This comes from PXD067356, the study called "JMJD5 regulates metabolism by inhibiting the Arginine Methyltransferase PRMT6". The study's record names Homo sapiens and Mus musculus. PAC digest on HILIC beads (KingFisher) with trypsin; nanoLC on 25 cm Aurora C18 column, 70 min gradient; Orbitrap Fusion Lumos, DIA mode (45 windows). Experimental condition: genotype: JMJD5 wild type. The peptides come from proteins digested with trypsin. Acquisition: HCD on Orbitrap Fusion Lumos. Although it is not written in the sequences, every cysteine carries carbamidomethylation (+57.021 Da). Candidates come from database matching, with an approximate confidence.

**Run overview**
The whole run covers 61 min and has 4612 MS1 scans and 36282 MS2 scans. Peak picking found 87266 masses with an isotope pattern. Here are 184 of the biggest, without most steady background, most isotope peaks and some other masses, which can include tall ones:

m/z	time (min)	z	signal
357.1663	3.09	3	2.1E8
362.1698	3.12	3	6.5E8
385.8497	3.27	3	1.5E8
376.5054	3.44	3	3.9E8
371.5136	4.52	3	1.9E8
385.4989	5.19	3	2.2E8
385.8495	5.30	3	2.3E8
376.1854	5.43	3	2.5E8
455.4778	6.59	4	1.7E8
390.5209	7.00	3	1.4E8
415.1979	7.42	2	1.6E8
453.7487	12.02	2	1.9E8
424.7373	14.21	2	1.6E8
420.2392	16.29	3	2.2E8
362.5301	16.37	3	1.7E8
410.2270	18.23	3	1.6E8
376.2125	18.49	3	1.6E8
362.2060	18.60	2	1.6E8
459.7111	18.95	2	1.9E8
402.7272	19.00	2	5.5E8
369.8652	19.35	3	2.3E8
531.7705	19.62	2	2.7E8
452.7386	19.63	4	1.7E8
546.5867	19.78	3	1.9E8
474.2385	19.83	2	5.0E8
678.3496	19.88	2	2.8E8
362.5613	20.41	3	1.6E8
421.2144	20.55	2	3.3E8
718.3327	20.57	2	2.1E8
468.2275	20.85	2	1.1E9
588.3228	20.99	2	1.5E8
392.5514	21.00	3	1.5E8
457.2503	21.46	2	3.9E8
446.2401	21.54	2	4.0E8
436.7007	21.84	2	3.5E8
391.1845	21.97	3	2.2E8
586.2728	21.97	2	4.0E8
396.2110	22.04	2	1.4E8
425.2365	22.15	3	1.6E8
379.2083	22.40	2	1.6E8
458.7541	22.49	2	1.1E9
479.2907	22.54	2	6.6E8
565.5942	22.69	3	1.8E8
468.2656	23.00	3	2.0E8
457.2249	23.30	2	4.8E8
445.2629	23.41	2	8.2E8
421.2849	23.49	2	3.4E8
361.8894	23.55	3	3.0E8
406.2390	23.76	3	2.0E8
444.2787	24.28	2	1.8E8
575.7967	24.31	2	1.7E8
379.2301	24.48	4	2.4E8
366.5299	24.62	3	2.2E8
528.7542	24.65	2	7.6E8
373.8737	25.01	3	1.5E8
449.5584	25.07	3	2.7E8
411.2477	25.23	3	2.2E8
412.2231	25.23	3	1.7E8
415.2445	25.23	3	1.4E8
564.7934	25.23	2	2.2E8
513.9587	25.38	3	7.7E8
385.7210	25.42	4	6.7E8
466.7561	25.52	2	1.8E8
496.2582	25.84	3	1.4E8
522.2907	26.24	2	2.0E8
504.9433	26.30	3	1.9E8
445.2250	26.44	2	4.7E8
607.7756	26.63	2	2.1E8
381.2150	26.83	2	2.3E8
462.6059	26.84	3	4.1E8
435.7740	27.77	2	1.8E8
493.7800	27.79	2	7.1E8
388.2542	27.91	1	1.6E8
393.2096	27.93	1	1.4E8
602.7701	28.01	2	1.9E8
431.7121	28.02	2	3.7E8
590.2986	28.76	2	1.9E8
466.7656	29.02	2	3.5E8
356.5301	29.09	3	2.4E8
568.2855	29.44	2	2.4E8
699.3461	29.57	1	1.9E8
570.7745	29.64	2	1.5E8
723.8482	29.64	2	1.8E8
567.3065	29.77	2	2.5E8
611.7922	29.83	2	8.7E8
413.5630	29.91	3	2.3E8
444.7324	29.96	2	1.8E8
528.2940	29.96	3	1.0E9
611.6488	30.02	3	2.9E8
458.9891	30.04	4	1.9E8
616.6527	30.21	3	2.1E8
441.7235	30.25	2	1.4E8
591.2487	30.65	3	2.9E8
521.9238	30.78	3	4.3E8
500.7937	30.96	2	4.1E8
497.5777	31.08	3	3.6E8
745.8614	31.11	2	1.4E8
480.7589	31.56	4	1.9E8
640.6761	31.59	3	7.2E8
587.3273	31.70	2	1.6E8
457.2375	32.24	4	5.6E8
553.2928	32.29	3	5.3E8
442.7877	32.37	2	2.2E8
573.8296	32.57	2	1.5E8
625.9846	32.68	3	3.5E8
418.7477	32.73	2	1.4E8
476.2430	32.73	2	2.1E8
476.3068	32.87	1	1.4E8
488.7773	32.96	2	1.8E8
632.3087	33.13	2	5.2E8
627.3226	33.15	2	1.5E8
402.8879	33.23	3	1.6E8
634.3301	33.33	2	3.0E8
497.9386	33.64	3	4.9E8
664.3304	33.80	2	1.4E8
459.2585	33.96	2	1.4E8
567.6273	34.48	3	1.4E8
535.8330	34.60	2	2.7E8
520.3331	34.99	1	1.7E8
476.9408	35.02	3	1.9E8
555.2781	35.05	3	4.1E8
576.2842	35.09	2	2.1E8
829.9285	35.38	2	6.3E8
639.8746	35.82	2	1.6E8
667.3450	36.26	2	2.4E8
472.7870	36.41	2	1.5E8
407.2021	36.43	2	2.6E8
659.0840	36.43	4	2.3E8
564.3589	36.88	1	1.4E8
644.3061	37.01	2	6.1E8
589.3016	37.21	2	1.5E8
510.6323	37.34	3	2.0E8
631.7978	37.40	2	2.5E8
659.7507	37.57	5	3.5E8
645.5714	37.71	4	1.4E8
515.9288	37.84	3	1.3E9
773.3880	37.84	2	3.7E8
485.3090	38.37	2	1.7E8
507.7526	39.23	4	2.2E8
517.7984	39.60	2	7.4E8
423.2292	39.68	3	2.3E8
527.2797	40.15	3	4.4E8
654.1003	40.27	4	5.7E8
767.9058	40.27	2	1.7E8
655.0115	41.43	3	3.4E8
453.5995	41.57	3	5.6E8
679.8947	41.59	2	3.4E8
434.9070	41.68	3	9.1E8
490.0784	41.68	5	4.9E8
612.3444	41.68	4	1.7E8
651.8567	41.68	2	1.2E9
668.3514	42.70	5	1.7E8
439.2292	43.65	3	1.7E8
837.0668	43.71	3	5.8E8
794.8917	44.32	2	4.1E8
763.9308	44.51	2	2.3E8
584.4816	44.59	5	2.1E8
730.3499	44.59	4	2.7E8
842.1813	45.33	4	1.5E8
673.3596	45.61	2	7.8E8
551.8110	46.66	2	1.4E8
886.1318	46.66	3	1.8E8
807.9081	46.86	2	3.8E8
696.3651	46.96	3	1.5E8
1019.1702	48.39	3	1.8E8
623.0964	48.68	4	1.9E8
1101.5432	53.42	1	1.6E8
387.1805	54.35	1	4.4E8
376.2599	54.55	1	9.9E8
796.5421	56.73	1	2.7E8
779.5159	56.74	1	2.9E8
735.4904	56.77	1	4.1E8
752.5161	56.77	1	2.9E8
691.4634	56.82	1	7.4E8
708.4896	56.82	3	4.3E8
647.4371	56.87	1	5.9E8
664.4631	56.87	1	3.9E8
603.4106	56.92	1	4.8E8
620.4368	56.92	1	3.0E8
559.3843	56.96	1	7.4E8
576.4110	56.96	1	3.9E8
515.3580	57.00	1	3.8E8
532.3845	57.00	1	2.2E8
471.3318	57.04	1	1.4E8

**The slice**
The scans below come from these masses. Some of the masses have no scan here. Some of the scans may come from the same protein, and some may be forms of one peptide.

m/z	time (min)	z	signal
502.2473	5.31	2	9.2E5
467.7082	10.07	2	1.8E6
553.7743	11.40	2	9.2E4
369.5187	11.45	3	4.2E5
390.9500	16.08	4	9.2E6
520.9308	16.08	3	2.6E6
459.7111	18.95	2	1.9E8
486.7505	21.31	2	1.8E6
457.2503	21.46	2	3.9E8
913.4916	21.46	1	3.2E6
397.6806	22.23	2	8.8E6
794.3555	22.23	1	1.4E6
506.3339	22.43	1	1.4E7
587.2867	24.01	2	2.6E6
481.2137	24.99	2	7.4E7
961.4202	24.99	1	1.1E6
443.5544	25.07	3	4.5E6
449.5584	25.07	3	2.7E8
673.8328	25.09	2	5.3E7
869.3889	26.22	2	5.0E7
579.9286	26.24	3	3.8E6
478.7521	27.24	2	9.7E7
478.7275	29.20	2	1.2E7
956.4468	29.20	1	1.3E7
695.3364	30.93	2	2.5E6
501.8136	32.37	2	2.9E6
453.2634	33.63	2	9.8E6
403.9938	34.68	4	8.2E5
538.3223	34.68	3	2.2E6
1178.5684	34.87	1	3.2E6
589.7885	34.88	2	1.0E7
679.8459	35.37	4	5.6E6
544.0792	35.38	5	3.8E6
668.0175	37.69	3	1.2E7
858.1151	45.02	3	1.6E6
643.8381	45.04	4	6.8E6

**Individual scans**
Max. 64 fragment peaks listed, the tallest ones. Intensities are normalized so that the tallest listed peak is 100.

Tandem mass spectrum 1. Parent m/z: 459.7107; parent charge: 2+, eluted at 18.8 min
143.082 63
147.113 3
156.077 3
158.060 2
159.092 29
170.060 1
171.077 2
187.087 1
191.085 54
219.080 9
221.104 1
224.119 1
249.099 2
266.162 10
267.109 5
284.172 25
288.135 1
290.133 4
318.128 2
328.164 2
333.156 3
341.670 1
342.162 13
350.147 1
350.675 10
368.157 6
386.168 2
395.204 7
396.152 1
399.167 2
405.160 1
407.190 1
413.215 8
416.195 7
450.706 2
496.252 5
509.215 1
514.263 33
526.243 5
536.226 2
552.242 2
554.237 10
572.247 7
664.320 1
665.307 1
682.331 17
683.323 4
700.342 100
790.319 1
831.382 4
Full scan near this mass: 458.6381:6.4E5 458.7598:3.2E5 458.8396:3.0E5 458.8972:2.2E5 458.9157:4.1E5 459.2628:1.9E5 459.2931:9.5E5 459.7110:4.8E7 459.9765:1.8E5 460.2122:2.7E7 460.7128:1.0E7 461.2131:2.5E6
Best hit: SMWTEHK [0.99]
Marked peaks: y1+ = 147.113, Imm-W = 159.092, a2+ = 191.085, b2+ = 219.080, internal-EH-H2O = 249.099, y2-H2O+ = 266.162, internal-EH = 267.109, y2+ = 284.172, internal-WT = 288.135, internal-MW-CO = 290.133, internal-MW = 318.128, y5-H2O++ = 341.670, y5-NH3++ = 342.162, internal-TEH-H2O = 350.147, y5++ = 350.675, internal-TEH = 368.157, y3-H2O+ = 395.204, b3+ = 405.160, y6-H2O++ = 407.190, y3+ = 413.215, y6++ = 416.195, precursor-H2O++ = 450.706, y4-H2O+ = 496.252, y4+ = 514.263, internal-WTEH = 554.237, y5-H2O+ = 682.331, y5+ = 700.342, y6+ = 831.382

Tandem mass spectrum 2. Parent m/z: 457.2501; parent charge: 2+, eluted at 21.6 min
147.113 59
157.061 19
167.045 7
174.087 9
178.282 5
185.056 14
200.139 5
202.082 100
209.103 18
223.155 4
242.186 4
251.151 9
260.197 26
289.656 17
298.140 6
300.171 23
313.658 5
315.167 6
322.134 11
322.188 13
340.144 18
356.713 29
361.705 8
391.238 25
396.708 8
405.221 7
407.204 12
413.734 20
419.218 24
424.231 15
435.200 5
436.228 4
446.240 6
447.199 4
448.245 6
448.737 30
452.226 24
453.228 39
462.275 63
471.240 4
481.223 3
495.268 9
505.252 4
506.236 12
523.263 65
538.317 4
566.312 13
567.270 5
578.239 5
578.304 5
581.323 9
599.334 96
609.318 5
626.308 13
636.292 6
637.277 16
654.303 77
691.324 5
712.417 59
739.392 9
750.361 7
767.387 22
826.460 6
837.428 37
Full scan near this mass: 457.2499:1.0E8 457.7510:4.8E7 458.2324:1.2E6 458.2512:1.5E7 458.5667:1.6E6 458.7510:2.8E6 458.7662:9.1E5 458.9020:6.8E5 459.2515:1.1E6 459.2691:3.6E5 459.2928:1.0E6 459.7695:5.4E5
Best hit: SNLHAMIK [0.99]
Marked peaks: y1+ = 147.113, a2+ = 174.087, b2-NH3+ = 185.056, b2+ = 202.082, internal-HA = 209.103, internal-LH-CO = 223.155, y2-H2O+ = 242.186, internal-LH = 251.151, y2+ = 260.197, b3-NH3+ = 298.140, y5++ = 300.171, b3+ = 315.167, internal-LHA = 322.188, internal-HAM = 340.144, y6++ = 356.713, y3+ = 391.238, y7-NH3++ = 405.221, y7++ = 413.734, a4+ = 424.231, b4-NH3+ = 435.200, internal-NLHA = 436.228, precursor-H2O++ = 448.245, precursor-NH3++ = 448.737, b4+ = 452.226, internal-LHAM = 453.228, y4+ = 462.275, a5+ = 495.268, b5-H2O+ = 505.252, b5-NH3+ = 506.236, b5+ = 523.263, y5+ = 599.334, a6+ = 626.308, b6-H2O+ = 636.292, b6-NH3+ = 637.277, b6+ = 654.303, y6+ = 712.417, a7+ = 739.392, b7-NH3+ = 750.361, b7+ = 767.387, y7+ = 826.460

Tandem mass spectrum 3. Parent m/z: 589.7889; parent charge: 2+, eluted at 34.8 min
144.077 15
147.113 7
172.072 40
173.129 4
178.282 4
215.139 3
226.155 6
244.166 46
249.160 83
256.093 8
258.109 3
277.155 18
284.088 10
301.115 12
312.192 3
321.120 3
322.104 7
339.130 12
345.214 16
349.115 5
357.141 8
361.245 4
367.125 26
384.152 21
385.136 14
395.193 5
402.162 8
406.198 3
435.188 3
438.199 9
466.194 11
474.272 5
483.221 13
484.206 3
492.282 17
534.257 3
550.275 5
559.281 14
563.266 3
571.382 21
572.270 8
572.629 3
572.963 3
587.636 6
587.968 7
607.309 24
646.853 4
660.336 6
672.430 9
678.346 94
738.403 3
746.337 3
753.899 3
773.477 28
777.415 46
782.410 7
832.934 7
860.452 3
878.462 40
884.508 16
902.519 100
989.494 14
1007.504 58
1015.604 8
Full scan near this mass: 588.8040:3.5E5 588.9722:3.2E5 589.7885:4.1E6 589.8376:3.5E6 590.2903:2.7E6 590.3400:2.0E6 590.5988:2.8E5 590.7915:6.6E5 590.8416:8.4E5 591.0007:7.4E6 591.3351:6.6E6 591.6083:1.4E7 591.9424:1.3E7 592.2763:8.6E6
Best hit: (+43.01)-QETVADFTPK [0.90]
Marked peaks: a1+ = 144.077, y1+ = 147.113, b1+ = 172.072, y2-H2O+ = 226.155, y2+ = 244.166, b2-NH3+ = 284.088, b2+ = 301.115, y3+ = 345.214, b3-H2O+ = 384.152, b3-NH3+ = 385.136, b3+ = 402.162, internal-ADFT = 435.188, y4-H2O+ = 474.272, b4-H2O+ = 483.221, b4-NH3+ = 484.206, y4+ = 492.282, b5+ = 572.270, y5+ = 607.309, y6-H2O+ = 660.336, y6+ = 678.346, y7+ = 777.415, y8-H2O+ = 860.452, y8+ = 878.462, y9-H2O+ = 989.494, y9+ = 1007.504

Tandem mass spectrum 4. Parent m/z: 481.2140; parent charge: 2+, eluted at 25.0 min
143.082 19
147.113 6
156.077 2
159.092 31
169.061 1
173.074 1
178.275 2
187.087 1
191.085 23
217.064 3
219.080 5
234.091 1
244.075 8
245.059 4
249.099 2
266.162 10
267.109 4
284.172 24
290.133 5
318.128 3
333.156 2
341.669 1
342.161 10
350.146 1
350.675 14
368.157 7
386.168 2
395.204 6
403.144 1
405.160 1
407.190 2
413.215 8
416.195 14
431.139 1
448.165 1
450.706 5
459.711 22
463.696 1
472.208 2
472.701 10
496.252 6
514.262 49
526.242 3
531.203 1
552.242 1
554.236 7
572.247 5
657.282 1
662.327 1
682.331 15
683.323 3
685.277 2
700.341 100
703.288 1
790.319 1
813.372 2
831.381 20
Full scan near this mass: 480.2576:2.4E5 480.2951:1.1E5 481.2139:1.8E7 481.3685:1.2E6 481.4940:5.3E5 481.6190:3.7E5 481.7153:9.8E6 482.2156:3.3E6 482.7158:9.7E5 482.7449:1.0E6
Relative to scan 1, this peptide measures about 43.01 Da heavier. Recurring here: that scan's y1+, y2+, y3+, y4+, y5+, y5++, y6+ and y6++. Shifted by that mass: scan 1's b3+ to 448.165.
Best hit: (+43.01)-SMWTEHK [0.90]
Marked peaks: y1+ = 147.113, Imm-W = 159.092, a2+ = 234.091, b2-H2O+ = 244.075, internal-EH-H2O = 249.099, y2-H2O+ = 266.162, internal-EH = 267.109, y2+ = 284.172, internal-MW-CO = 290.133, internal-MW = 318.128, y5-H2O++ = 341.669, y5-NH3++ = 342.161, internal-TEH-H2O = 350.146, y5++ = 350.675, internal-TEH = 368.157, y3-H2O+ = 395.204, y6-H2O++ = 407.190, y3+ = 413.215, y6++ = 416.195, b3+ = 448.165, precursor-H2O++ = 472.208, precursor-NH3++ = 472.701, y4-H2O+ = 496.252, y4+ = 514.262, b4-H2O+ = 531.203, internal-WTEH = 554.236, y5-H2O+ = 682.331, y5+ = 700.341, y6-H2O+ = 813.372, y6+ = 831.381

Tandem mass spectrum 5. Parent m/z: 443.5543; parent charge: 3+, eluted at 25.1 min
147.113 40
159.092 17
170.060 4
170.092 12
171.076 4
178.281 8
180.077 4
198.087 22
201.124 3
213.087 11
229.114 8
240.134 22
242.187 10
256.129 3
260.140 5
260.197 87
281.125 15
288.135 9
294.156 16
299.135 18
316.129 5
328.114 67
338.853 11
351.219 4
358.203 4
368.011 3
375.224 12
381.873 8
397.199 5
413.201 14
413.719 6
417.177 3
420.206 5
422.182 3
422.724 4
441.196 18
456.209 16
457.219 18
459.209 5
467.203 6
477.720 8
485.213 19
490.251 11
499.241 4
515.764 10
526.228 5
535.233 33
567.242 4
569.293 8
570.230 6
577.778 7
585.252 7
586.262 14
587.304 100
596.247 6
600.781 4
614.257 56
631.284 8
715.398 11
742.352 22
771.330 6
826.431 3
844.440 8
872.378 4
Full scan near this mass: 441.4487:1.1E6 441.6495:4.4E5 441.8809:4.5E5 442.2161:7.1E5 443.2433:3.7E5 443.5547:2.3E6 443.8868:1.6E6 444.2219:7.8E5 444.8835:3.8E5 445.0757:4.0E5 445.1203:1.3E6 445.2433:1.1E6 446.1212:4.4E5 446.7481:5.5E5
Best hit: QS(-18.01)TWEKPDDLK [0.75] / QST(-18.01)WEKPDDLK [0.15]
Marked peaks for the first candidate: y1+ = 147.113, Imm-W = 159.092, a2+ = 170.092, internal-S(-18.01)T = 171.076, b2-H2O+ = 180.077, b2+ = 198.087, internal-PD = 213.087, y2-H2O+ = 242.187, internal-TW-CO = 260.140, y2+ = 260.197, b3-H2O+ = 281.125, internal-TW = 288.135, y5++ = 294.156, b3+ = 299.135, internal-WE = 316.129, internal-PDD = 328.114, y6++ = 358.203, y3+ = 375.224, y7-H2O++ = 413.719, internal-TWE = 417.177, b7++ = 420.206, y7++ = 422.724, internal-PDDL = 441.196, internal-KPDD = 456.209, a4+ = 457.219, b4-H2O+ = 467.203, b8++ = 477.720, b4+ = 485.213, y4+ = 490.251, y8++ = 515.764, b9-H2O++ = 526.228, b9++ = 535.233, y5-H2O+ = 569.293, a5+ = 586.262, y5+ = 587.304, b5-H2O+ = 596.247, b5+ = 614.257, y6+ = 715.398, b6+ = 742.352, y7-H2O+ = 826.431, y7+ = 844.440

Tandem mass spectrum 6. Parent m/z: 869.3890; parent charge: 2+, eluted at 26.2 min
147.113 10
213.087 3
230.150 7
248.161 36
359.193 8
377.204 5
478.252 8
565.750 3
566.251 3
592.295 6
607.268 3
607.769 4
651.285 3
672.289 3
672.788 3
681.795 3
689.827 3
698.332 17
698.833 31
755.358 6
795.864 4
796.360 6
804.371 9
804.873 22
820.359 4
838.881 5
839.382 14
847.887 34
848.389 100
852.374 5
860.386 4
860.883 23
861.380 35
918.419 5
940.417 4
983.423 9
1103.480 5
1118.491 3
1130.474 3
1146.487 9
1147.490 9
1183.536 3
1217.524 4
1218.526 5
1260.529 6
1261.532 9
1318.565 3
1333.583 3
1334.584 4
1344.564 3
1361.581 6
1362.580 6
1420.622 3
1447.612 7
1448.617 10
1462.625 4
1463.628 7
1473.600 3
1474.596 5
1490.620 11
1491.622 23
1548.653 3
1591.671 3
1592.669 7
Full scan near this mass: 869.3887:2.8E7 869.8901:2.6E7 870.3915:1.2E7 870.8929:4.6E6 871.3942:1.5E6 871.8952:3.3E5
Best hit: (+43.01)-SPDGRTYYYNTETK [0.90]
Marked peaks: y1+ = 147.113, y2-H2O+ = 230.150, y2+ = 248.161, y3-H2O+ = 359.193, y3+ = 377.204, y4+ = 478.252, y5+ = 592.295, b11-H2O++ = 672.289, b11-H2O++ iso1 = 672.788, y11++ = 698.332, y6+ = 755.358, y13-NH3++ = 795.864, y13-NH3++ iso1 = 796.360, y13++ = 804.371, b7+ = 820.359, precursor-H2O++ = 860.386, precursor-NH3++ = 860.883, precursor-NH3++ iso1 = 861.380, y7+ = 918.419, b8+ = 983.423, a9+ = 1118.491, b9+ = 1146.487, b9+ iso1 = 1147.490, b10+ = 1260.529, b10+ iso1 = 1261.532, a11+ = 1333.583, a11+ iso1 = 1334.584, b11+ = 1361.581, b11+ iso1 = 1362.580, a12+ = 1462.625, a12+ iso1 = 1463.628, b12-NH3+ = 1473.600, b12-NH3+ iso1 = 1474.596, b12+ = 1490.620, b13+ = 1591.671

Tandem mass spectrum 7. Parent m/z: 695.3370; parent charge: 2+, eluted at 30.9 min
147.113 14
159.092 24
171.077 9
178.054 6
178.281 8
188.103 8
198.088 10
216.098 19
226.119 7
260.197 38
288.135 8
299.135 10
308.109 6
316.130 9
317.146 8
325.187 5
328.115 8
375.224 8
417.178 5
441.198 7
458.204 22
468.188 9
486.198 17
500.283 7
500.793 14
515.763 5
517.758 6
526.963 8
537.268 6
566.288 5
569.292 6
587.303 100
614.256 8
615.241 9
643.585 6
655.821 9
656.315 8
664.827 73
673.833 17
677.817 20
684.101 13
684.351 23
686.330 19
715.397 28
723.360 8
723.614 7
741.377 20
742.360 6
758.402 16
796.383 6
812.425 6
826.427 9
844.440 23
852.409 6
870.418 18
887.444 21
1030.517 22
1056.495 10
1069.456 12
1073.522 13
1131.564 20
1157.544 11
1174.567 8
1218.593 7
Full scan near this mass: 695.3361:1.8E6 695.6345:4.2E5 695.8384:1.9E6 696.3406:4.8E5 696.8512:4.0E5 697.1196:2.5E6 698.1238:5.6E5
Best hit: QSTWEK(+43.01)PDDLK [0.90]
Marked peaks: y1+ = 147.113, Imm-W = 159.092, a2+ = 188.103, b2-H2O+ = 198.088, b2+ = 216.098, y2+ = 260.197, internal-TW = 288.135, b3-H2O+ = 299.135, internal-WE = 316.130, b3+ = 317.146, internal-PDD = 328.115, y3+ = 375.224, internal-TWE = 417.178, internal-PDDL = 441.198, b4-NH3+ = 486.198, y8++ = 537.268, y5-H2O+ = 569.292, y5+ = 587.303, b5-H2O+ = 614.256, b5-NH3+ = 615.241, precursor-H2O++ = 686.330, y6-NH3+ = 741.377, y6+ = 758.402, y7-NH3+ = 870.418, y7+ = 887.444, y8-NH3+ = 1056.495, y8+ = 1073.522, y9-NH3+ = 1157.544, y9+ = 1174.567

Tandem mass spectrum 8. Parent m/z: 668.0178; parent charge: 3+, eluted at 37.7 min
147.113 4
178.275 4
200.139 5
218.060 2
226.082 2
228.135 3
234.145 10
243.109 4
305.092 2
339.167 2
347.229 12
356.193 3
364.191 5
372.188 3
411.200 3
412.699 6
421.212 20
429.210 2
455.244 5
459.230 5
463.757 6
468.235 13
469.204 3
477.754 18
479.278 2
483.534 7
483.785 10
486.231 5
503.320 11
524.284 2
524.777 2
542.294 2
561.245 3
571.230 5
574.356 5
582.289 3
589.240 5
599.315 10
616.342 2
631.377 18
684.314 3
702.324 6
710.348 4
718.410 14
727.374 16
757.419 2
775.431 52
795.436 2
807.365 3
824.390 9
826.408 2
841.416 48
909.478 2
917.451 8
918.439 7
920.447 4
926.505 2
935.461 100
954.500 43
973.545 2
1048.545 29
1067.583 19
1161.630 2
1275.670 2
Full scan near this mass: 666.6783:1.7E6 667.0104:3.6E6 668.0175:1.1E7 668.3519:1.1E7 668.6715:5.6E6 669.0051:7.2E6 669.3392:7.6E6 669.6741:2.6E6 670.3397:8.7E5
Best hit: KNENLQNLLCGSGAGVISK [0.99]
Marked peaks: y1+ = 147.113, internal-NL-CO = 200.139, internal-CG = 218.060, internal-NL = 228.135, y2+ = 234.145, internal-QN = 243.109, internal-CGS = 305.092, y3+ = 347.229, internal-NLQ = 356.193, b6++ = 364.191, b3+ = 372.188, b7-NH3++ = 412.699, b7++ = 421.212, y10-H2O++ = 459.230, y10++ = 468.235, b4-NH3+ = 469.204, b8++ = 477.754, b4+ = 486.231, y5+ = 503.320, y11++ = 524.777, y6+ = 574.356, b5-NH3+ = 582.289, b5+ = 599.315, y7+ = 631.377, b6-NH3+ = 710.348, y8+ = 718.410, b6+ = 727.374, y9-H2O+ = 757.419, y9+ = 775.431, b7-NH3+ = 824.390, b7+ = 841.416, y10-H2O+ = 917.451, y10-NH3+ = 918.439, a8+ = 926.505, y10+ = 935.461, b8+ = 954.500, y11+ = 1048.545, b9+ = 1067.583, y12+ = 1161.630, y13+ = 1275.670

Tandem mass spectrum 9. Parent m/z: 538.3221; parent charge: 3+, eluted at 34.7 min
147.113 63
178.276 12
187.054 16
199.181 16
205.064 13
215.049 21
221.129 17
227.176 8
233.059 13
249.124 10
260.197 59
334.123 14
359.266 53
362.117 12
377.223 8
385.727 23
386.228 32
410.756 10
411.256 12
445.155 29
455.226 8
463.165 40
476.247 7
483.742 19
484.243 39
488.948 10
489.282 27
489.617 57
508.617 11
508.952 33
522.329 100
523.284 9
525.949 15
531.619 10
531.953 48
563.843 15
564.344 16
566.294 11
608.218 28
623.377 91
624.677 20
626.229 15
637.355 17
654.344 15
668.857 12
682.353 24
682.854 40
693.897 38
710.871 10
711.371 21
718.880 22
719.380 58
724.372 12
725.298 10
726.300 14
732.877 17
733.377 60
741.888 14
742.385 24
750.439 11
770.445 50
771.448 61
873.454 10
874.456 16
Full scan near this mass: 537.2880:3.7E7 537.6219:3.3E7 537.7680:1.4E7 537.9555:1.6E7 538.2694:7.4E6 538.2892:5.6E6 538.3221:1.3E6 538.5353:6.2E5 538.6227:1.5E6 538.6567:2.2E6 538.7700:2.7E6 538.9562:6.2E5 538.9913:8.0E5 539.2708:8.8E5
Best hit: LLLHRSTLLFSQGK [0.90]
Marked peaks: y1+ = 147.113, a2+ = 199.181, b2+ = 227.176, b7++ = 411.256, y5+ = 566.294, y11++ = 637.355, y12++ = 693.897, y13++ = 750.439

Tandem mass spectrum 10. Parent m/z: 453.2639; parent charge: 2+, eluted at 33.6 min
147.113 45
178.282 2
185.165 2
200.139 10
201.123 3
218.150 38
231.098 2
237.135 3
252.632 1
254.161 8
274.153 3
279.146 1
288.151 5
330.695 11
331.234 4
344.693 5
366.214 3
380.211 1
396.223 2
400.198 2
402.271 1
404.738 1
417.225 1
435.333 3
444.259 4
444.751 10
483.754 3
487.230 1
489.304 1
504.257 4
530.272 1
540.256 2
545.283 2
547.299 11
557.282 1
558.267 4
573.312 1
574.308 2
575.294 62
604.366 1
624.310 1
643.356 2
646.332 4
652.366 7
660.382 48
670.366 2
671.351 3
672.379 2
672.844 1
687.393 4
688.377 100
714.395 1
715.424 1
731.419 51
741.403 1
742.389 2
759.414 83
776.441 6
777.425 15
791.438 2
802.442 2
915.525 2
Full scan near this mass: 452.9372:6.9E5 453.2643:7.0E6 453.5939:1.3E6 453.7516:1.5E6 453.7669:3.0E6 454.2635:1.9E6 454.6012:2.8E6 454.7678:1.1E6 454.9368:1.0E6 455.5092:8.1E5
Best hit: PRYSALAK [0.99]
Marked peaks: y1+ = 147.113, y2-H2O+ = 200.139, y2-NH3+ = 201.123, y2+ = 218.150, b2-NH3+ = 237.135, b4++ = 252.632, b2+ = 254.161, b5-H2O++ = 279.146, b5++ = 288.151, y3+ = 331.234, b6++ = 344.693, b7++ = 380.211, y7-NH3++ = 396.223, b3-NH3+ = 400.198, y4+ = 402.271, y7++ = 404.738, b3+ = 417.225, precursor-H2O++ = 444.259, precursor-NH3++ = 444.751, b4-NH3+ = 487.230, y5+ = 489.304, b4+ = 504.257, a5+ = 547.299, b5-H2O+ = 557.282, b5-NH3+ = 558.267, b5+ = 575.294, y6+ = 652.366, a6+ = 660.382, b6-H2O+ = 670.366, b6-NH3+ = 671.351, b6+ = 688.377, a7+ = 731.419, b7-H2O+ = 741.403, b7-NH3+ = 742.389, b7+ = 759.414, y7-NH3+ = 791.438

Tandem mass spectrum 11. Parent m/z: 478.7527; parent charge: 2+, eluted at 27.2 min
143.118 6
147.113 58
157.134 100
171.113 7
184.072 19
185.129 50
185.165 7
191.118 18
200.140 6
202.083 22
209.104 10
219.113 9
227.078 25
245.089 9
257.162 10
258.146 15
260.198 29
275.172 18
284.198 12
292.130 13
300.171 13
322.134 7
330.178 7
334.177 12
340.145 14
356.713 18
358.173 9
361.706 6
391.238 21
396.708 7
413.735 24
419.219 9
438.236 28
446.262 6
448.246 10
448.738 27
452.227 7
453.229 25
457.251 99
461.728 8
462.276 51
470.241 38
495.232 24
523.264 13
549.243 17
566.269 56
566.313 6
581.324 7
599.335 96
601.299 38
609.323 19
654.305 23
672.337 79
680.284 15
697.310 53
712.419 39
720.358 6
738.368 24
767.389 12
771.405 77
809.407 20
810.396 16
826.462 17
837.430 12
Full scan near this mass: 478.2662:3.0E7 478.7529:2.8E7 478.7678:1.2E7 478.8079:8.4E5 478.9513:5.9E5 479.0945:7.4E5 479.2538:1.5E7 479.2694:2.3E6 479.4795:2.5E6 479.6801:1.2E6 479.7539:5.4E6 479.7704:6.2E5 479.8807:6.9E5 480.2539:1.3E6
Compared with scan 2, the neutral mass is about 43.01 Da heavier. Shared peaks include that scan's y3+, y4+, y5+, y5++, y6+, y6++, y7+ and y7++. Moved by the same mass: scan 2's b2+ to 245.089, b3+ to 358.173, b4+ to 495.232, b5+ to 566.269, b6+ to 697.310.
Best hit: (+43.01)-SNLHAMIK [0.90]
Marked peaks: y1+ = 147.113, internal-HA = 209.104, b2-H2O+ = 227.078, b2+ = 245.089, y2+ = 260.198, y5++ = 300.171, a3+ = 330.178, internal-HAM = 340.145, y6++ = 356.713, b3+ = 358.173, y3+ = 391.238, y7++ = 413.735, internal-LHAM = 453.229, y4+ = 462.276, precursor-NH3++ = 470.241, b4+ = 495.232, b5-NH3+ = 549.243, b5+ = 566.269, y5+ = 599.335, b6-NH3+ = 680.284, b6+ = 697.310, y6+ = 712.419, b7+ = 810.396, y7+ = 826.462

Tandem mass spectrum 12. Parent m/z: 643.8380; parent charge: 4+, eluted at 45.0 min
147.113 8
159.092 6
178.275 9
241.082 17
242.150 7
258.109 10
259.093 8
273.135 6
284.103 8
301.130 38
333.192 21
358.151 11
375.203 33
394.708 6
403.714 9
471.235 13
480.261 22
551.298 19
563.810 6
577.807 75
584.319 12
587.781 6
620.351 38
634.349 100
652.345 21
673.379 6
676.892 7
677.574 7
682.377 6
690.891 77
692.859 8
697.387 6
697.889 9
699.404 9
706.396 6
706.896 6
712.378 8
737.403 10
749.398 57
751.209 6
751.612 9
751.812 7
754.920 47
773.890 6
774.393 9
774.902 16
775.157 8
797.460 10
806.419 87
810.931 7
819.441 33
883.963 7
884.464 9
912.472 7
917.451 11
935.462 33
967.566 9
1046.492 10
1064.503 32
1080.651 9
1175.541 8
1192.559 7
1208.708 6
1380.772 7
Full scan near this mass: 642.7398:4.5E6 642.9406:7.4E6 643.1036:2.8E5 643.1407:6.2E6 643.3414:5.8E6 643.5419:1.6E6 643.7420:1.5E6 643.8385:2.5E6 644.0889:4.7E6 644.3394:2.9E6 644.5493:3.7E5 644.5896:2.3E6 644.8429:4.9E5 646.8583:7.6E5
Best hit: YHGILQASRQILQEEGPTAFWK [0.99]
Marked peaks: y1+ = 147.113, Imm-W = 159.092, internal-EE-H2O = 241.082, internal-LQ = 242.150, internal-QE = 258.109, internal-EE = 259.093, a2+ = 273.135, b2+ = 301.130, y2+ = 333.192, b3+ = 358.151, y6++ = 375.203, y7-H2O++ = 394.708, y7++ = 403.714, b4+ = 471.235, y3+ = 480.261, y4+ = 551.298, b10++ = 577.807, b5+ = 584.319, y10-H2O++ = 587.781, b11++ = 634.349, y5+ = 652.345, b12-NH3++ = 682.377, b12++ = 690.891, b6+ = 712.378, y6+ = 749.398, b13++ = 754.920, y7+ = 806.419, b14-NH3++ = 810.931, b14++ = 819.441, b15++ = 883.963, b15++ iso1 = 884.464, b16++ = 912.472, y8-H2O+ = 917.451, y8+ = 935.462, y9-H2O+ = 1046.492, y9+ = 1064.503, y10-NH3+ = 1175.541, y10+ = 1192.559, b12+ = 1380.772

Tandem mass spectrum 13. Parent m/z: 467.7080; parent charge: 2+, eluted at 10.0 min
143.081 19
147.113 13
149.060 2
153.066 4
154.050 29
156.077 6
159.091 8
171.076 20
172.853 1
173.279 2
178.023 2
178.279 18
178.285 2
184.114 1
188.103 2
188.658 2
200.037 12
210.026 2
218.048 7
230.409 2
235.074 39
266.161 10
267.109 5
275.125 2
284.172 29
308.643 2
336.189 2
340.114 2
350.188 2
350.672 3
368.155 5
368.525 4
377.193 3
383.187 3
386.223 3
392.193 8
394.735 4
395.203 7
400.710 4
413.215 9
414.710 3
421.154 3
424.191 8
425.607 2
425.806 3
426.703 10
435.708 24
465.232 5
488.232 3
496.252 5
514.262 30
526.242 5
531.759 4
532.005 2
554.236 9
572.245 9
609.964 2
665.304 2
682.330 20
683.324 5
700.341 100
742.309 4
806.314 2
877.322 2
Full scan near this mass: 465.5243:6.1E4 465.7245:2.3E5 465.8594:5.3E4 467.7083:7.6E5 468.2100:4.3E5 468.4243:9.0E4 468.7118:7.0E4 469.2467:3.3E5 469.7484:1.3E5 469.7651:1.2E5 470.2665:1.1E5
Compared with scan 1, the neutral mass is about 15.99 Da heavier. The peaks in common include that scan's y1+, y2+, y3+, y4+, y5+ and y5++. Moved by the same mass, divided by the ion's charge: scan 1's b2+ to 235.074, b3+ to 421.154, y6++ to 424.191.
Best hit: SM(+15.99)WTEHK [0.99]
Marked peaks: y1+ = 147.113, Imm-W = 159.091, b2-CH4SO+ = 171.076, b2+ = 235.074, y2-H2O+ = 266.161, internal-EH = 267.109, y2+ = 284.172, y5++ = 350.672, internal-TEH = 368.155, y6-CH4SO++ = 392.193, y3-H2O+ = 395.203, y3+ = 413.215, b3+ = 421.154, y6++ = 424.191, precursor-CH4SO++ = 435.708, y4-H2O+ = 496.252, y4+ = 514.262, internal-WTEH = 554.236, y5-H2O+ = 682.330, y5+ = 700.341

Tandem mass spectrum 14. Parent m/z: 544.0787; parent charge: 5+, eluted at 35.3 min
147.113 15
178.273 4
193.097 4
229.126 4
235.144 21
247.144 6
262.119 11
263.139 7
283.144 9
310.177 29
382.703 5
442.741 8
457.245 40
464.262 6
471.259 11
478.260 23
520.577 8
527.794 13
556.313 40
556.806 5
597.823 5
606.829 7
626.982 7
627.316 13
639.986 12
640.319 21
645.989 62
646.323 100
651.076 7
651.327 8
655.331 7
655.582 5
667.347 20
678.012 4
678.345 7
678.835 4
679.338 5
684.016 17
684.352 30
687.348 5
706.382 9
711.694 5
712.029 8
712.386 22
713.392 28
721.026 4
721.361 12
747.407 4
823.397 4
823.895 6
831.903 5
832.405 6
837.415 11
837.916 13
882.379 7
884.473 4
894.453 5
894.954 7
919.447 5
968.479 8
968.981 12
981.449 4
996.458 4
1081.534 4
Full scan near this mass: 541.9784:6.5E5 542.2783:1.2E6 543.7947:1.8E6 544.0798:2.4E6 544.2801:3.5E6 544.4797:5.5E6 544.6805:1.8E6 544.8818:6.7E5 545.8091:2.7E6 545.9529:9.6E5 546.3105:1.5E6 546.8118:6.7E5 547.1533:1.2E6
Best hit: VYNTLRHAVGTMYRSEGPQVFYK [0.99]
Marked peaks: y1+ = 147.113, y3++ = 229.126, a2+ = 235.144, internal-VF = 247.144, b2+ = 263.139, y2+ = 310.177, y6-NH3++ = 382.703, b7++ = 442.741, y3+ = 457.245, b8++ = 478.260, b9++ = 527.794, y4+ = 556.313, b11-H2O++ = 597.823, b11++ = 606.829, b16+++ = 626.982, b16+++ iso1 = 627.316, b17+++ = 645.989, b17+++ iso1 = 646.323, y5-NH3+ = 667.347, b18+++ = 678.345, y11-NH3++ = 678.835, y11-NH3++ iso1 = 679.338, y11++ = 687.348, b19+++ = 721.026, y14-NH3++ = 823.397, y14-NH3++ iso1 = 823.895, y14++ = 831.903, y14++ iso1 = 832.405, b7+ = 884.473, b17++ = 968.479, b17++ iso1 = 968.981

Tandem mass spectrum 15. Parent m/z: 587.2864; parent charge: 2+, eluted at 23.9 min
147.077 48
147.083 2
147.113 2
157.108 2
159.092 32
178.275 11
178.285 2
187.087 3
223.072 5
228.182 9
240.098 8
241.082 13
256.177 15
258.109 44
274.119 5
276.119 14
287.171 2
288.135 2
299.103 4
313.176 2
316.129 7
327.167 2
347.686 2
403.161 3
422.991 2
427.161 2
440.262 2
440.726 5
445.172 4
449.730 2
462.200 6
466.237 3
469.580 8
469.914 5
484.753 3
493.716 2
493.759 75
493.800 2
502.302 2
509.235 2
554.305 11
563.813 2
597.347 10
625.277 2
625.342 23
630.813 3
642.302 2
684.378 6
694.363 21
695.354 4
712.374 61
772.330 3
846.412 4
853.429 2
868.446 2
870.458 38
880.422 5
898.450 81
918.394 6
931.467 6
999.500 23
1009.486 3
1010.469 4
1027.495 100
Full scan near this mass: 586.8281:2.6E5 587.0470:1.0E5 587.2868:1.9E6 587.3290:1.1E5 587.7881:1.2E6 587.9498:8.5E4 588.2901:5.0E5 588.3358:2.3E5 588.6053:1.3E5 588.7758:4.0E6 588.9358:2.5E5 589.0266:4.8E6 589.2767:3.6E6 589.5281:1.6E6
Best hit: RVPSNASWEQ [0.99]
Marked peaks: y1+ = 147.077, Imm-W = 159.092, a2+ = 228.182, b2+ = 256.177, y2-H2O+ = 258.109, internal-SW = 274.119, y2+ = 276.119, internal-WE-CO = 288.135, b6++ = 313.176, internal-WE = 316.129, b7-H2O++ = 347.686, internal-SWE = 403.161, b4+ = 440.262, b8-H2O++ = 440.726, y3-NH3+ = 445.172, b8++ = 449.730, y3+ = 462.200, b5+ = 554.305, a6+ = 597.347, b6+ = 625.342, a7+ = 684.378, b7-H2O+ = 694.363, b7-NH3+ = 695.354, b7+ = 712.374, a8+ = 870.458, b8+ = 898.450, y8+ = 918.394, a9+ = 999.500, b9-H2O+ = 1009.486, b9-NH3+ = 1010.469, b9+ = 1027.495

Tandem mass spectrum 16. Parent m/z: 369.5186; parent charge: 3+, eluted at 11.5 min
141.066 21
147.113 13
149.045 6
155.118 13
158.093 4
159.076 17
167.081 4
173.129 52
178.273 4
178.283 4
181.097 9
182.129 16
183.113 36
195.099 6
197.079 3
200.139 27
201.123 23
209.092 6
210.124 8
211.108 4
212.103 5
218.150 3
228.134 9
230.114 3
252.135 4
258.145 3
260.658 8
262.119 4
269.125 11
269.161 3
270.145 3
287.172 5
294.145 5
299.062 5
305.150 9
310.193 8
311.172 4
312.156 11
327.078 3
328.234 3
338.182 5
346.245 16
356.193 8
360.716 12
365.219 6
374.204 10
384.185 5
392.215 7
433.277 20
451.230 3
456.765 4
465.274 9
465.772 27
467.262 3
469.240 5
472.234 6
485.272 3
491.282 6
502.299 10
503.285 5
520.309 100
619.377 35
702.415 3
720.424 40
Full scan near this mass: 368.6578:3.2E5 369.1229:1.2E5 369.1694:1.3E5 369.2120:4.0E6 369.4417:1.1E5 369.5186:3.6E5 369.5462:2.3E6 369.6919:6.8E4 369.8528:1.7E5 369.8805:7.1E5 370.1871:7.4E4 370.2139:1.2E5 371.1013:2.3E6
Best hit: EPLGTHGHMK [0.90]
Marked peaks: y1+ = 147.113, b2-H2O+ = 209.092, y5++ = 305.150, y7++ = 384.185, y4+ = 472.234

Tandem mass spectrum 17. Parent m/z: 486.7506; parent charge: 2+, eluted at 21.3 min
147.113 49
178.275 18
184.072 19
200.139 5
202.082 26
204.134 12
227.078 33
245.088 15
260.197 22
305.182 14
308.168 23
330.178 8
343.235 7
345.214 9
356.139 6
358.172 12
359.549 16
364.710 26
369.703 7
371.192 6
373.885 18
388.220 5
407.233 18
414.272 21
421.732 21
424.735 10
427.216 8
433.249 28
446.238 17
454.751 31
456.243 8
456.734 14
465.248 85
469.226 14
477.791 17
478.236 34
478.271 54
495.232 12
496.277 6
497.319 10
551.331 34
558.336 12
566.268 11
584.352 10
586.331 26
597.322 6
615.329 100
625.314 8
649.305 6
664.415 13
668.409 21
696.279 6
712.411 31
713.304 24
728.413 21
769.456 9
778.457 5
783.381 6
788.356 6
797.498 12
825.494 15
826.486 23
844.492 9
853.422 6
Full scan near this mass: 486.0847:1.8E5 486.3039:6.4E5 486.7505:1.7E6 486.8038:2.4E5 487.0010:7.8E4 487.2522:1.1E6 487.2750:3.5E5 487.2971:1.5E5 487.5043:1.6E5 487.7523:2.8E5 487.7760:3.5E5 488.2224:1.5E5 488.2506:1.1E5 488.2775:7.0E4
Relative to scan 11, this peptide measures about 16.00 Da heavier. The peaks in common include that scan's b2+, b3+, b4+, b5+, y1+ and y2+. Shifted by that mass, divided by the ion's charge: that scan's b6+ to 713.304, y3+ to 407.233, y4+ to 478.271, y5+ to 615.329, y5++ to 308.168.
Best hit: (+43.01)-SNLHAM(+15.99)IK [0.90]
Marked peaks: y1+ = 147.113, b2-H2O+ = 227.078, b2+ = 245.088, y2+ = 260.197, y5++ = 308.168, a3+ = 330.178, y3-CH4SO+ = 343.235, internal-HAM(+15.99) = 356.139, b3+ = 358.172, y6++ = 364.710, y3+ = 407.233, y4-CH4SO+ = 414.272, y7++ = 421.732, precursor-CH4SO++ = 454.751, internal-LHAM(+15.99) = 469.226, precursor-NH3++ = 478.236, y4+ = 478.271, b4+ = 495.232, y5-CH4SO+ = 551.331, b5+ = 566.268, y5+ = 615.329, b6-CH4SO+ = 649.305, y6-CH4SO+ = 664.415, b6-NH3+ = 696.279, b6+ = 713.304, y6+ = 728.413, y7-CH4SO+ = 778.457

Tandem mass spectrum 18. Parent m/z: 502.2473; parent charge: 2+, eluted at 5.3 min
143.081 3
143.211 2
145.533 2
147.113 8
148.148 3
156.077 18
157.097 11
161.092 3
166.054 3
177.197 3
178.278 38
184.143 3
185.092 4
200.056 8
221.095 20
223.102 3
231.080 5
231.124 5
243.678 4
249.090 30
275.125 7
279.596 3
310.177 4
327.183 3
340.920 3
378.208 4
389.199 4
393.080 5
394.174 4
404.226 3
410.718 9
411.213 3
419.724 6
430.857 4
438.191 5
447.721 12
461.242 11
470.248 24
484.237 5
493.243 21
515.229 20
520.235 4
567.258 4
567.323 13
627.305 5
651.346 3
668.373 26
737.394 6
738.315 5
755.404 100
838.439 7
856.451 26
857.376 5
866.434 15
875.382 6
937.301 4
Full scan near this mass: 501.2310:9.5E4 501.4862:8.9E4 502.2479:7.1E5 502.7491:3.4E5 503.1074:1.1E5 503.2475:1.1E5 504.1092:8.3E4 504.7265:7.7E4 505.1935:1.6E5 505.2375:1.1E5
Best hit: M(+15.99)TSTTRYK [0.99]
Marked peaks: y1+ = 147.113, b2-CH4SO+ = 185.092, a2+ = 221.095, b2-H2O+ = 231.080, b2+ = 249.090, y2+ = 310.177, y6++ = 378.208, y7-H2O++ = 419.724, precursor-CH4SO++ = 470.248, precursor-H2O++ = 493.243, y4+ = 567.323, y5-NH3+ = 651.346, y5+ = 668.373, y6-H2O+ = 737.394, y6+ = 755.404, y7-H2O+ = 838.439, y7+ = 856.451, b7+ = 857.376

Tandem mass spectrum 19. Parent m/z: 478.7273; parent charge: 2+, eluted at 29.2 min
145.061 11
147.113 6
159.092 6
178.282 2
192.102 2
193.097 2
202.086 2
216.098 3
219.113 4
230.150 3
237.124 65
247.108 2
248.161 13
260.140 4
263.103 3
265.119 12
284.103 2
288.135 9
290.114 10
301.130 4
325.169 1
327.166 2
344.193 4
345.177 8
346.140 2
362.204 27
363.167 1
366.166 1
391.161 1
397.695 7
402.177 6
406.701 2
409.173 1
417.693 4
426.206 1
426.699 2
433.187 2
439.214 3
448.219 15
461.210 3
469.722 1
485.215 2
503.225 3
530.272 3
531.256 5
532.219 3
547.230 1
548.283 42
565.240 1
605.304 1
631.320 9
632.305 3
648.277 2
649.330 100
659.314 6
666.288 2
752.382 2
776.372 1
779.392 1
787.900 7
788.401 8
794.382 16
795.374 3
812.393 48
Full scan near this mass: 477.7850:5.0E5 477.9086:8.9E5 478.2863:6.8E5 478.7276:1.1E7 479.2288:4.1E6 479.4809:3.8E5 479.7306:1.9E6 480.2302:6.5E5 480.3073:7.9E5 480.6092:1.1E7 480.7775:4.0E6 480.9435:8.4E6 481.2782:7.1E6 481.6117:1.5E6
Best hit: (+43.01)-TYTWNTK [0.85]
Marked peaks: b1+ = 145.061, y1+ = 147.113, Imm-W = 159.092, internal-NT = 216.098, y2-H2O+ = 230.150, internal-YT-CO = 237.124, internal-YT-H2O = 247.108, y2+ = 248.161, internal-TW-CO = 260.140, internal-YT = 265.119, internal-TW = 288.135, b2-H2O+ = 290.114, internal-WN = 301.130, y5++ = 325.169, y3-H2O+ = 344.193, y3-NH3+ = 345.177, y3+ = 362.204, b3-H2O+ = 391.161, y6-H2O++ = 397.695, internal-TWN = 402.177, y6++ = 406.701, b3+ = 409.173, precursor-H2O++ = 469.722, internal-TWNT = 503.225, y4-H2O+ = 530.272, y4-NH3+ = 531.256, y4+ = 548.283, internal-YTWN = 565.240, y5-H2O+ = 631.320, y5-NH3+ = 632.305, y5+ = 649.330, y6-H2O+ = 794.382, y6-NH3+ = 795.374, y6+ = 812.393

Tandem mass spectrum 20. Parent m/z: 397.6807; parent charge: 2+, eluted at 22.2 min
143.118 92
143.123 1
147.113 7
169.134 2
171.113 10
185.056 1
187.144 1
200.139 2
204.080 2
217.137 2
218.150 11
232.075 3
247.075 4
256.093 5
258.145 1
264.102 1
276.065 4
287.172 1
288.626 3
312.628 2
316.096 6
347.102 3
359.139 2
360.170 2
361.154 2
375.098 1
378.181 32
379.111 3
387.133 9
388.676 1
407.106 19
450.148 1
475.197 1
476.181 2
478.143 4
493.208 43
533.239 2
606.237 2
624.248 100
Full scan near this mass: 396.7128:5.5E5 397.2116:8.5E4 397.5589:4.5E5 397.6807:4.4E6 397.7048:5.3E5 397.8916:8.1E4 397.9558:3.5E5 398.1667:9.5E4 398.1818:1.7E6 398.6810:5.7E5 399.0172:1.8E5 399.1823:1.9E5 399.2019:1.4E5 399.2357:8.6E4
Best hit: GLMDCAK [0.99]
Marked peaks: a2+ = 143.118, y1+ = 147.113, b2+ = 171.113, y2-H2O+ = 200.139, internal-CA-CO = 204.080, y2+ = 218.150, internal-CA = 232.075, internal-MD = 247.075, internal-DC = 276.065, y5++ = 312.628, internal-DCA = 347.102, y3-H2O+ = 360.170, y3-NH3+ = 361.154, y3+ = 378.181, precursor-H2O++ = 388.676, internal-MDC = 407.106, y4-H2O+ = 475.197, y4-NH3+ = 476.181, internal-MDCA = 478.143, y4+ = 493.208, y5-H2O+ = 606.237, y5+ = 624.248

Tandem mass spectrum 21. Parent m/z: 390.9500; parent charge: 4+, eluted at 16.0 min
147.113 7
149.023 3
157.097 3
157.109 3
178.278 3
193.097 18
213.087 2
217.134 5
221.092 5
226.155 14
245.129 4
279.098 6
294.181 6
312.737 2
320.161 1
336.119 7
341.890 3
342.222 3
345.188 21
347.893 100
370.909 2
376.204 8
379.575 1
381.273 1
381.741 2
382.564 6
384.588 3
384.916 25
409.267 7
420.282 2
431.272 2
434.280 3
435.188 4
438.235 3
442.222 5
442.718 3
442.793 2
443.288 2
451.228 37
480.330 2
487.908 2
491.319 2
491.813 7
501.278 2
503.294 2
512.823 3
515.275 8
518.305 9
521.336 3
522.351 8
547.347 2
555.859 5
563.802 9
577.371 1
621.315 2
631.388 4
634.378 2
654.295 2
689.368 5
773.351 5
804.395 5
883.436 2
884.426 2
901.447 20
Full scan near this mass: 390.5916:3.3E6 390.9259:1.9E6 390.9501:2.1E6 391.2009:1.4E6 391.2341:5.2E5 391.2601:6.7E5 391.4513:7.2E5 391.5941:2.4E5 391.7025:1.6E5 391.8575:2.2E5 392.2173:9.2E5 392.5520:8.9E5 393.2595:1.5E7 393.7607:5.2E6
Best hit: VGYDPKPDGRNNTK [0.98]
Marked peaks: y1+ = 147.113, b2+ = 157.097, b3+ = 320.161, internal-GYD = 336.119, y6++ = 345.188, y10+++ = 376.204, b4+ = 435.188, internal-DPKP = 438.235, y8-H2O++ = 442.222, y8-NH3++ = 442.718, y8++ = 451.228, y13+++ = 487.908, y9++ = 515.275, y10++ = 563.802, y11++ = 621.315, internal-PDGRNN = 654.295, y6+ = 689.368, y7+ = 804.395, y8-H2O+ = 883.436, y8-NH3+ = 884.426, y8+ = 901.447

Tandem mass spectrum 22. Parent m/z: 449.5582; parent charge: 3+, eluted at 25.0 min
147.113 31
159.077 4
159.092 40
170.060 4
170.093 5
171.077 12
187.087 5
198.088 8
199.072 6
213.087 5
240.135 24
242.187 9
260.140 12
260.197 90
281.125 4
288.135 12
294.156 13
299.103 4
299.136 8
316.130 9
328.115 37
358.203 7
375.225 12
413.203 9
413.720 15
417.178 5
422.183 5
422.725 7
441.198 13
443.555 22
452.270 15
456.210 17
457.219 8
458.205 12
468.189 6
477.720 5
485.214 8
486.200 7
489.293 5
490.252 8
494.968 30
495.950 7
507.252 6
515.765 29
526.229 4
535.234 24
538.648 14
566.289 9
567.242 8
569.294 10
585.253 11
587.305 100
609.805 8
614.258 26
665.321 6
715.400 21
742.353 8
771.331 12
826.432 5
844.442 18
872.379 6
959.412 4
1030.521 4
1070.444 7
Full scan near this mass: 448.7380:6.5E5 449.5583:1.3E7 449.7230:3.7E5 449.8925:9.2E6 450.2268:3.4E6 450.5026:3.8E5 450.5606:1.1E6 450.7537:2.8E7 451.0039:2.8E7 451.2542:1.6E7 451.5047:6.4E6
Compared with scan 7, this peptide measures about 43.01 Da lighter. The peaks in common include scan 7's y1+, y2+, y3+ and y5+. Moved by the same mass, divided by the ion's charge: scan 7's y6+ to 715.400, y7+ to 844.442, y8+ to 1030.521, y8++ to 515.765.
Best hit: QSTWEKPDDLK [0.99]
Marked peaks: y1+ = 147.113, Imm-W = 159.092, b2-H2O+ = 198.088, b2-NH3+ = 199.072, internal-PD = 213.087, y2-H2O+ = 242.187, internal-TW-CO = 260.140, y2+ = 260.197, internal-TW = 288.135, y5++ = 294.156, b3-H2O+ = 299.136, internal-WE = 316.130, internal-PDD = 328.115, y6++ = 358.203, y3+ = 375.225, y7-H2O++ = 413.720, internal-TWE = 417.178, y7++ = 422.725, internal-PDDL = 441.198, precursor-H2O+++ = 443.555, internal-KPDD = 456.210, b8-H2O++ = 477.720, b4-H2O+ = 485.214, b4-NH3+ = 486.200, y4+ = 490.252, y8-NH3++ = 507.252, y8++ = 515.765, b9-H2O++ = 535.234, y9++ = 566.289, y5-H2O+ = 569.294, y5+ = 587.305, y10++ = 609.805, b5-H2O+ = 614.258, y6+ = 715.400, b6-H2O+ = 742.353, y7-H2O+ = 826.432, y7+ = 844.442, y8+ = 1030.521, b9-NH3+ = 1070.444

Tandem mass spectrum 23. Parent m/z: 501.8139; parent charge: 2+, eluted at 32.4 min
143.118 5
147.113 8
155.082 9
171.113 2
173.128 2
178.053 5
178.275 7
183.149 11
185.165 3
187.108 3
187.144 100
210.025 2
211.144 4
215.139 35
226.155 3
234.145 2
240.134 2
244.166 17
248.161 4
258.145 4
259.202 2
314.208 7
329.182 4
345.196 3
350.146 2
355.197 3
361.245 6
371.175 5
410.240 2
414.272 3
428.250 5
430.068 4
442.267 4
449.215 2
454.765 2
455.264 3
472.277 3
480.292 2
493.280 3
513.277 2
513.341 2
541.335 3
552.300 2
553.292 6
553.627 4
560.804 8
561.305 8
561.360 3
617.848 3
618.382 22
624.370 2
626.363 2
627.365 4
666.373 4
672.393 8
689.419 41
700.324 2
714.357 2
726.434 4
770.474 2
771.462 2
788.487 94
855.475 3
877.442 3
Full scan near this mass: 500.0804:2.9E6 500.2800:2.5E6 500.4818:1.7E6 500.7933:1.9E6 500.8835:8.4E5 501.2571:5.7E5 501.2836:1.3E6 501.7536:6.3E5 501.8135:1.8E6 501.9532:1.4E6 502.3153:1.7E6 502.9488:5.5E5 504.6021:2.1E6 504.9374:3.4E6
Best hit: TIVAGSLITK [0.99]
Marked peaks: internal-VA-CO = 143.118, y1+ = 147.113, internal-VA = 171.113, a2+ = 187.144, b2+ = 215.139, internal-GSL-H2O = 240.134, y2+ = 248.161, internal-GSL = 258.145, b3+ = 314.208, internal-AGSL = 329.182, y3+ = 361.245, a5+ = 414.272, b5+ = 442.267, y5+ = 561.360, y6+ = 618.382, b7-H2O+ = 624.370, y7-NH3+ = 672.393, y7+ = 689.419, y8-H2O+ = 770.474, y8-NH3+ = 771.462, y8+ = 788.487

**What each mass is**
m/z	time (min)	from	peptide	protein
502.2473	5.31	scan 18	M(+15.99)TSTTRYK	PRPF40A
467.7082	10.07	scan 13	SM(+15.99)WTEHK	PRPF40A
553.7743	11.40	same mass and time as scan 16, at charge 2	EPLGTHGHMK	TSR1
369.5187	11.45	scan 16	EPLGTHGHMK	TSR1
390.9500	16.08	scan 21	VGYDPKPDGRNNTK	SLC25A19
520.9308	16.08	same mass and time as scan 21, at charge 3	VGYDPKPDGRNNTK	SLC25A19
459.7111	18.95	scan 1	SMWTEHK	PRPF40A
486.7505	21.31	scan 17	(+43.01)-SNLHAM(+15.99)IK	PRPF40A
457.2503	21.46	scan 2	SNLHAMIK	PRPF40A
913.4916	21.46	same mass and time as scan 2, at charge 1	SNLHAMIK	PRPF40A
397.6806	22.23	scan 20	GLMDCAK	SLC25A19
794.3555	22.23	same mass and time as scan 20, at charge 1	GLMDCAK	SLC25A19
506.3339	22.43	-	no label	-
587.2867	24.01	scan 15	RVPSNASWEQ	PRPF40A
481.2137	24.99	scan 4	(+43.01)-SMWTEHK	PRPF40A
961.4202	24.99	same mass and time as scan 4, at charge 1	(+43.01)-SMWTEHK	PRPF40A
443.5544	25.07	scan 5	QS(-18.01)TWEKPDDLK (site uncertain)	PRPF40A
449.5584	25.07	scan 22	QSTWEKPDDLK	PRPF40A
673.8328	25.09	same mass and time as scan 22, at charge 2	QSTWEKPDDLK	PRPF40A
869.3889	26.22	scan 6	(+43.01)-SPDGRTYYYNTETK	PRPF40A
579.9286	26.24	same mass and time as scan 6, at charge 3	(+43.01)-SPDGRTYYYNTETK	PRPF40A
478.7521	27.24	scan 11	(+43.01)-SNLHAMIK	PRPF40A
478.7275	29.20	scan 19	(+43.01)-TYTWNTK	PRPF40A
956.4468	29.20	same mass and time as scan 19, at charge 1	(+43.01)-TYTWNTK	PRPF40A
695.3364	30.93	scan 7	QSTWEK(+43.01)PDDLK	PRPF40A
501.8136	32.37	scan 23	TIVAGSLITK	PRPF40A
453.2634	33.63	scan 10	PRYSALAK	PRPF40A
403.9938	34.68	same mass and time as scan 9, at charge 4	LLLHRSTLLFSQGK	GTF3C3
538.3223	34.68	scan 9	LLLHRSTLLFSQGK	GTF3C3
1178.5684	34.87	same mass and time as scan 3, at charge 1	(+43.01)-QETVADFTPK	PRPF40A
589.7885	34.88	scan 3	(+43.01)-QETVADFTPK	PRPF40A
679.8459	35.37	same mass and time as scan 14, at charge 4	VYNTLRHAVGTMYRSEGPQVFYK	SLC25A19
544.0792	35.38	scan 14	VYNTLRHAVGTMYRSEGPQVFYK	SLC25A19
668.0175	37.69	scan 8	KNENLQNLLCGSGAGVISK	SLC25A19
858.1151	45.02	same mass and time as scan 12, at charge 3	YHGILQASRQILQEEGPTAFWK	SLC25A19
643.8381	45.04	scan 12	YHGILQASRQILQEEGPTAFWK	SLC25A19

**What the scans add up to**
- Scans 1, 2, 3, 4, 5, 6, 7, 10, 11, 13, 15, 17, 18, 19, 22 and 23: 10 peptides of Pre-mRNA-processing factor 40 homolog A (PRPF40A, O75400). These scans cover residues 144-175, 224-241, 366-375, 387-393, 408-417, 426-433 and 477-484 of its 957 residues.
- Scans 8, 12, 14, 20 and 21: 5 peptides of Mitochondrial thiamine pyrophosphate carrier (SLC25A19, Q9HC21). These scans cover residues 2-15, 59-80, 154-176, 213-231 and 264-270 of its 320 residues.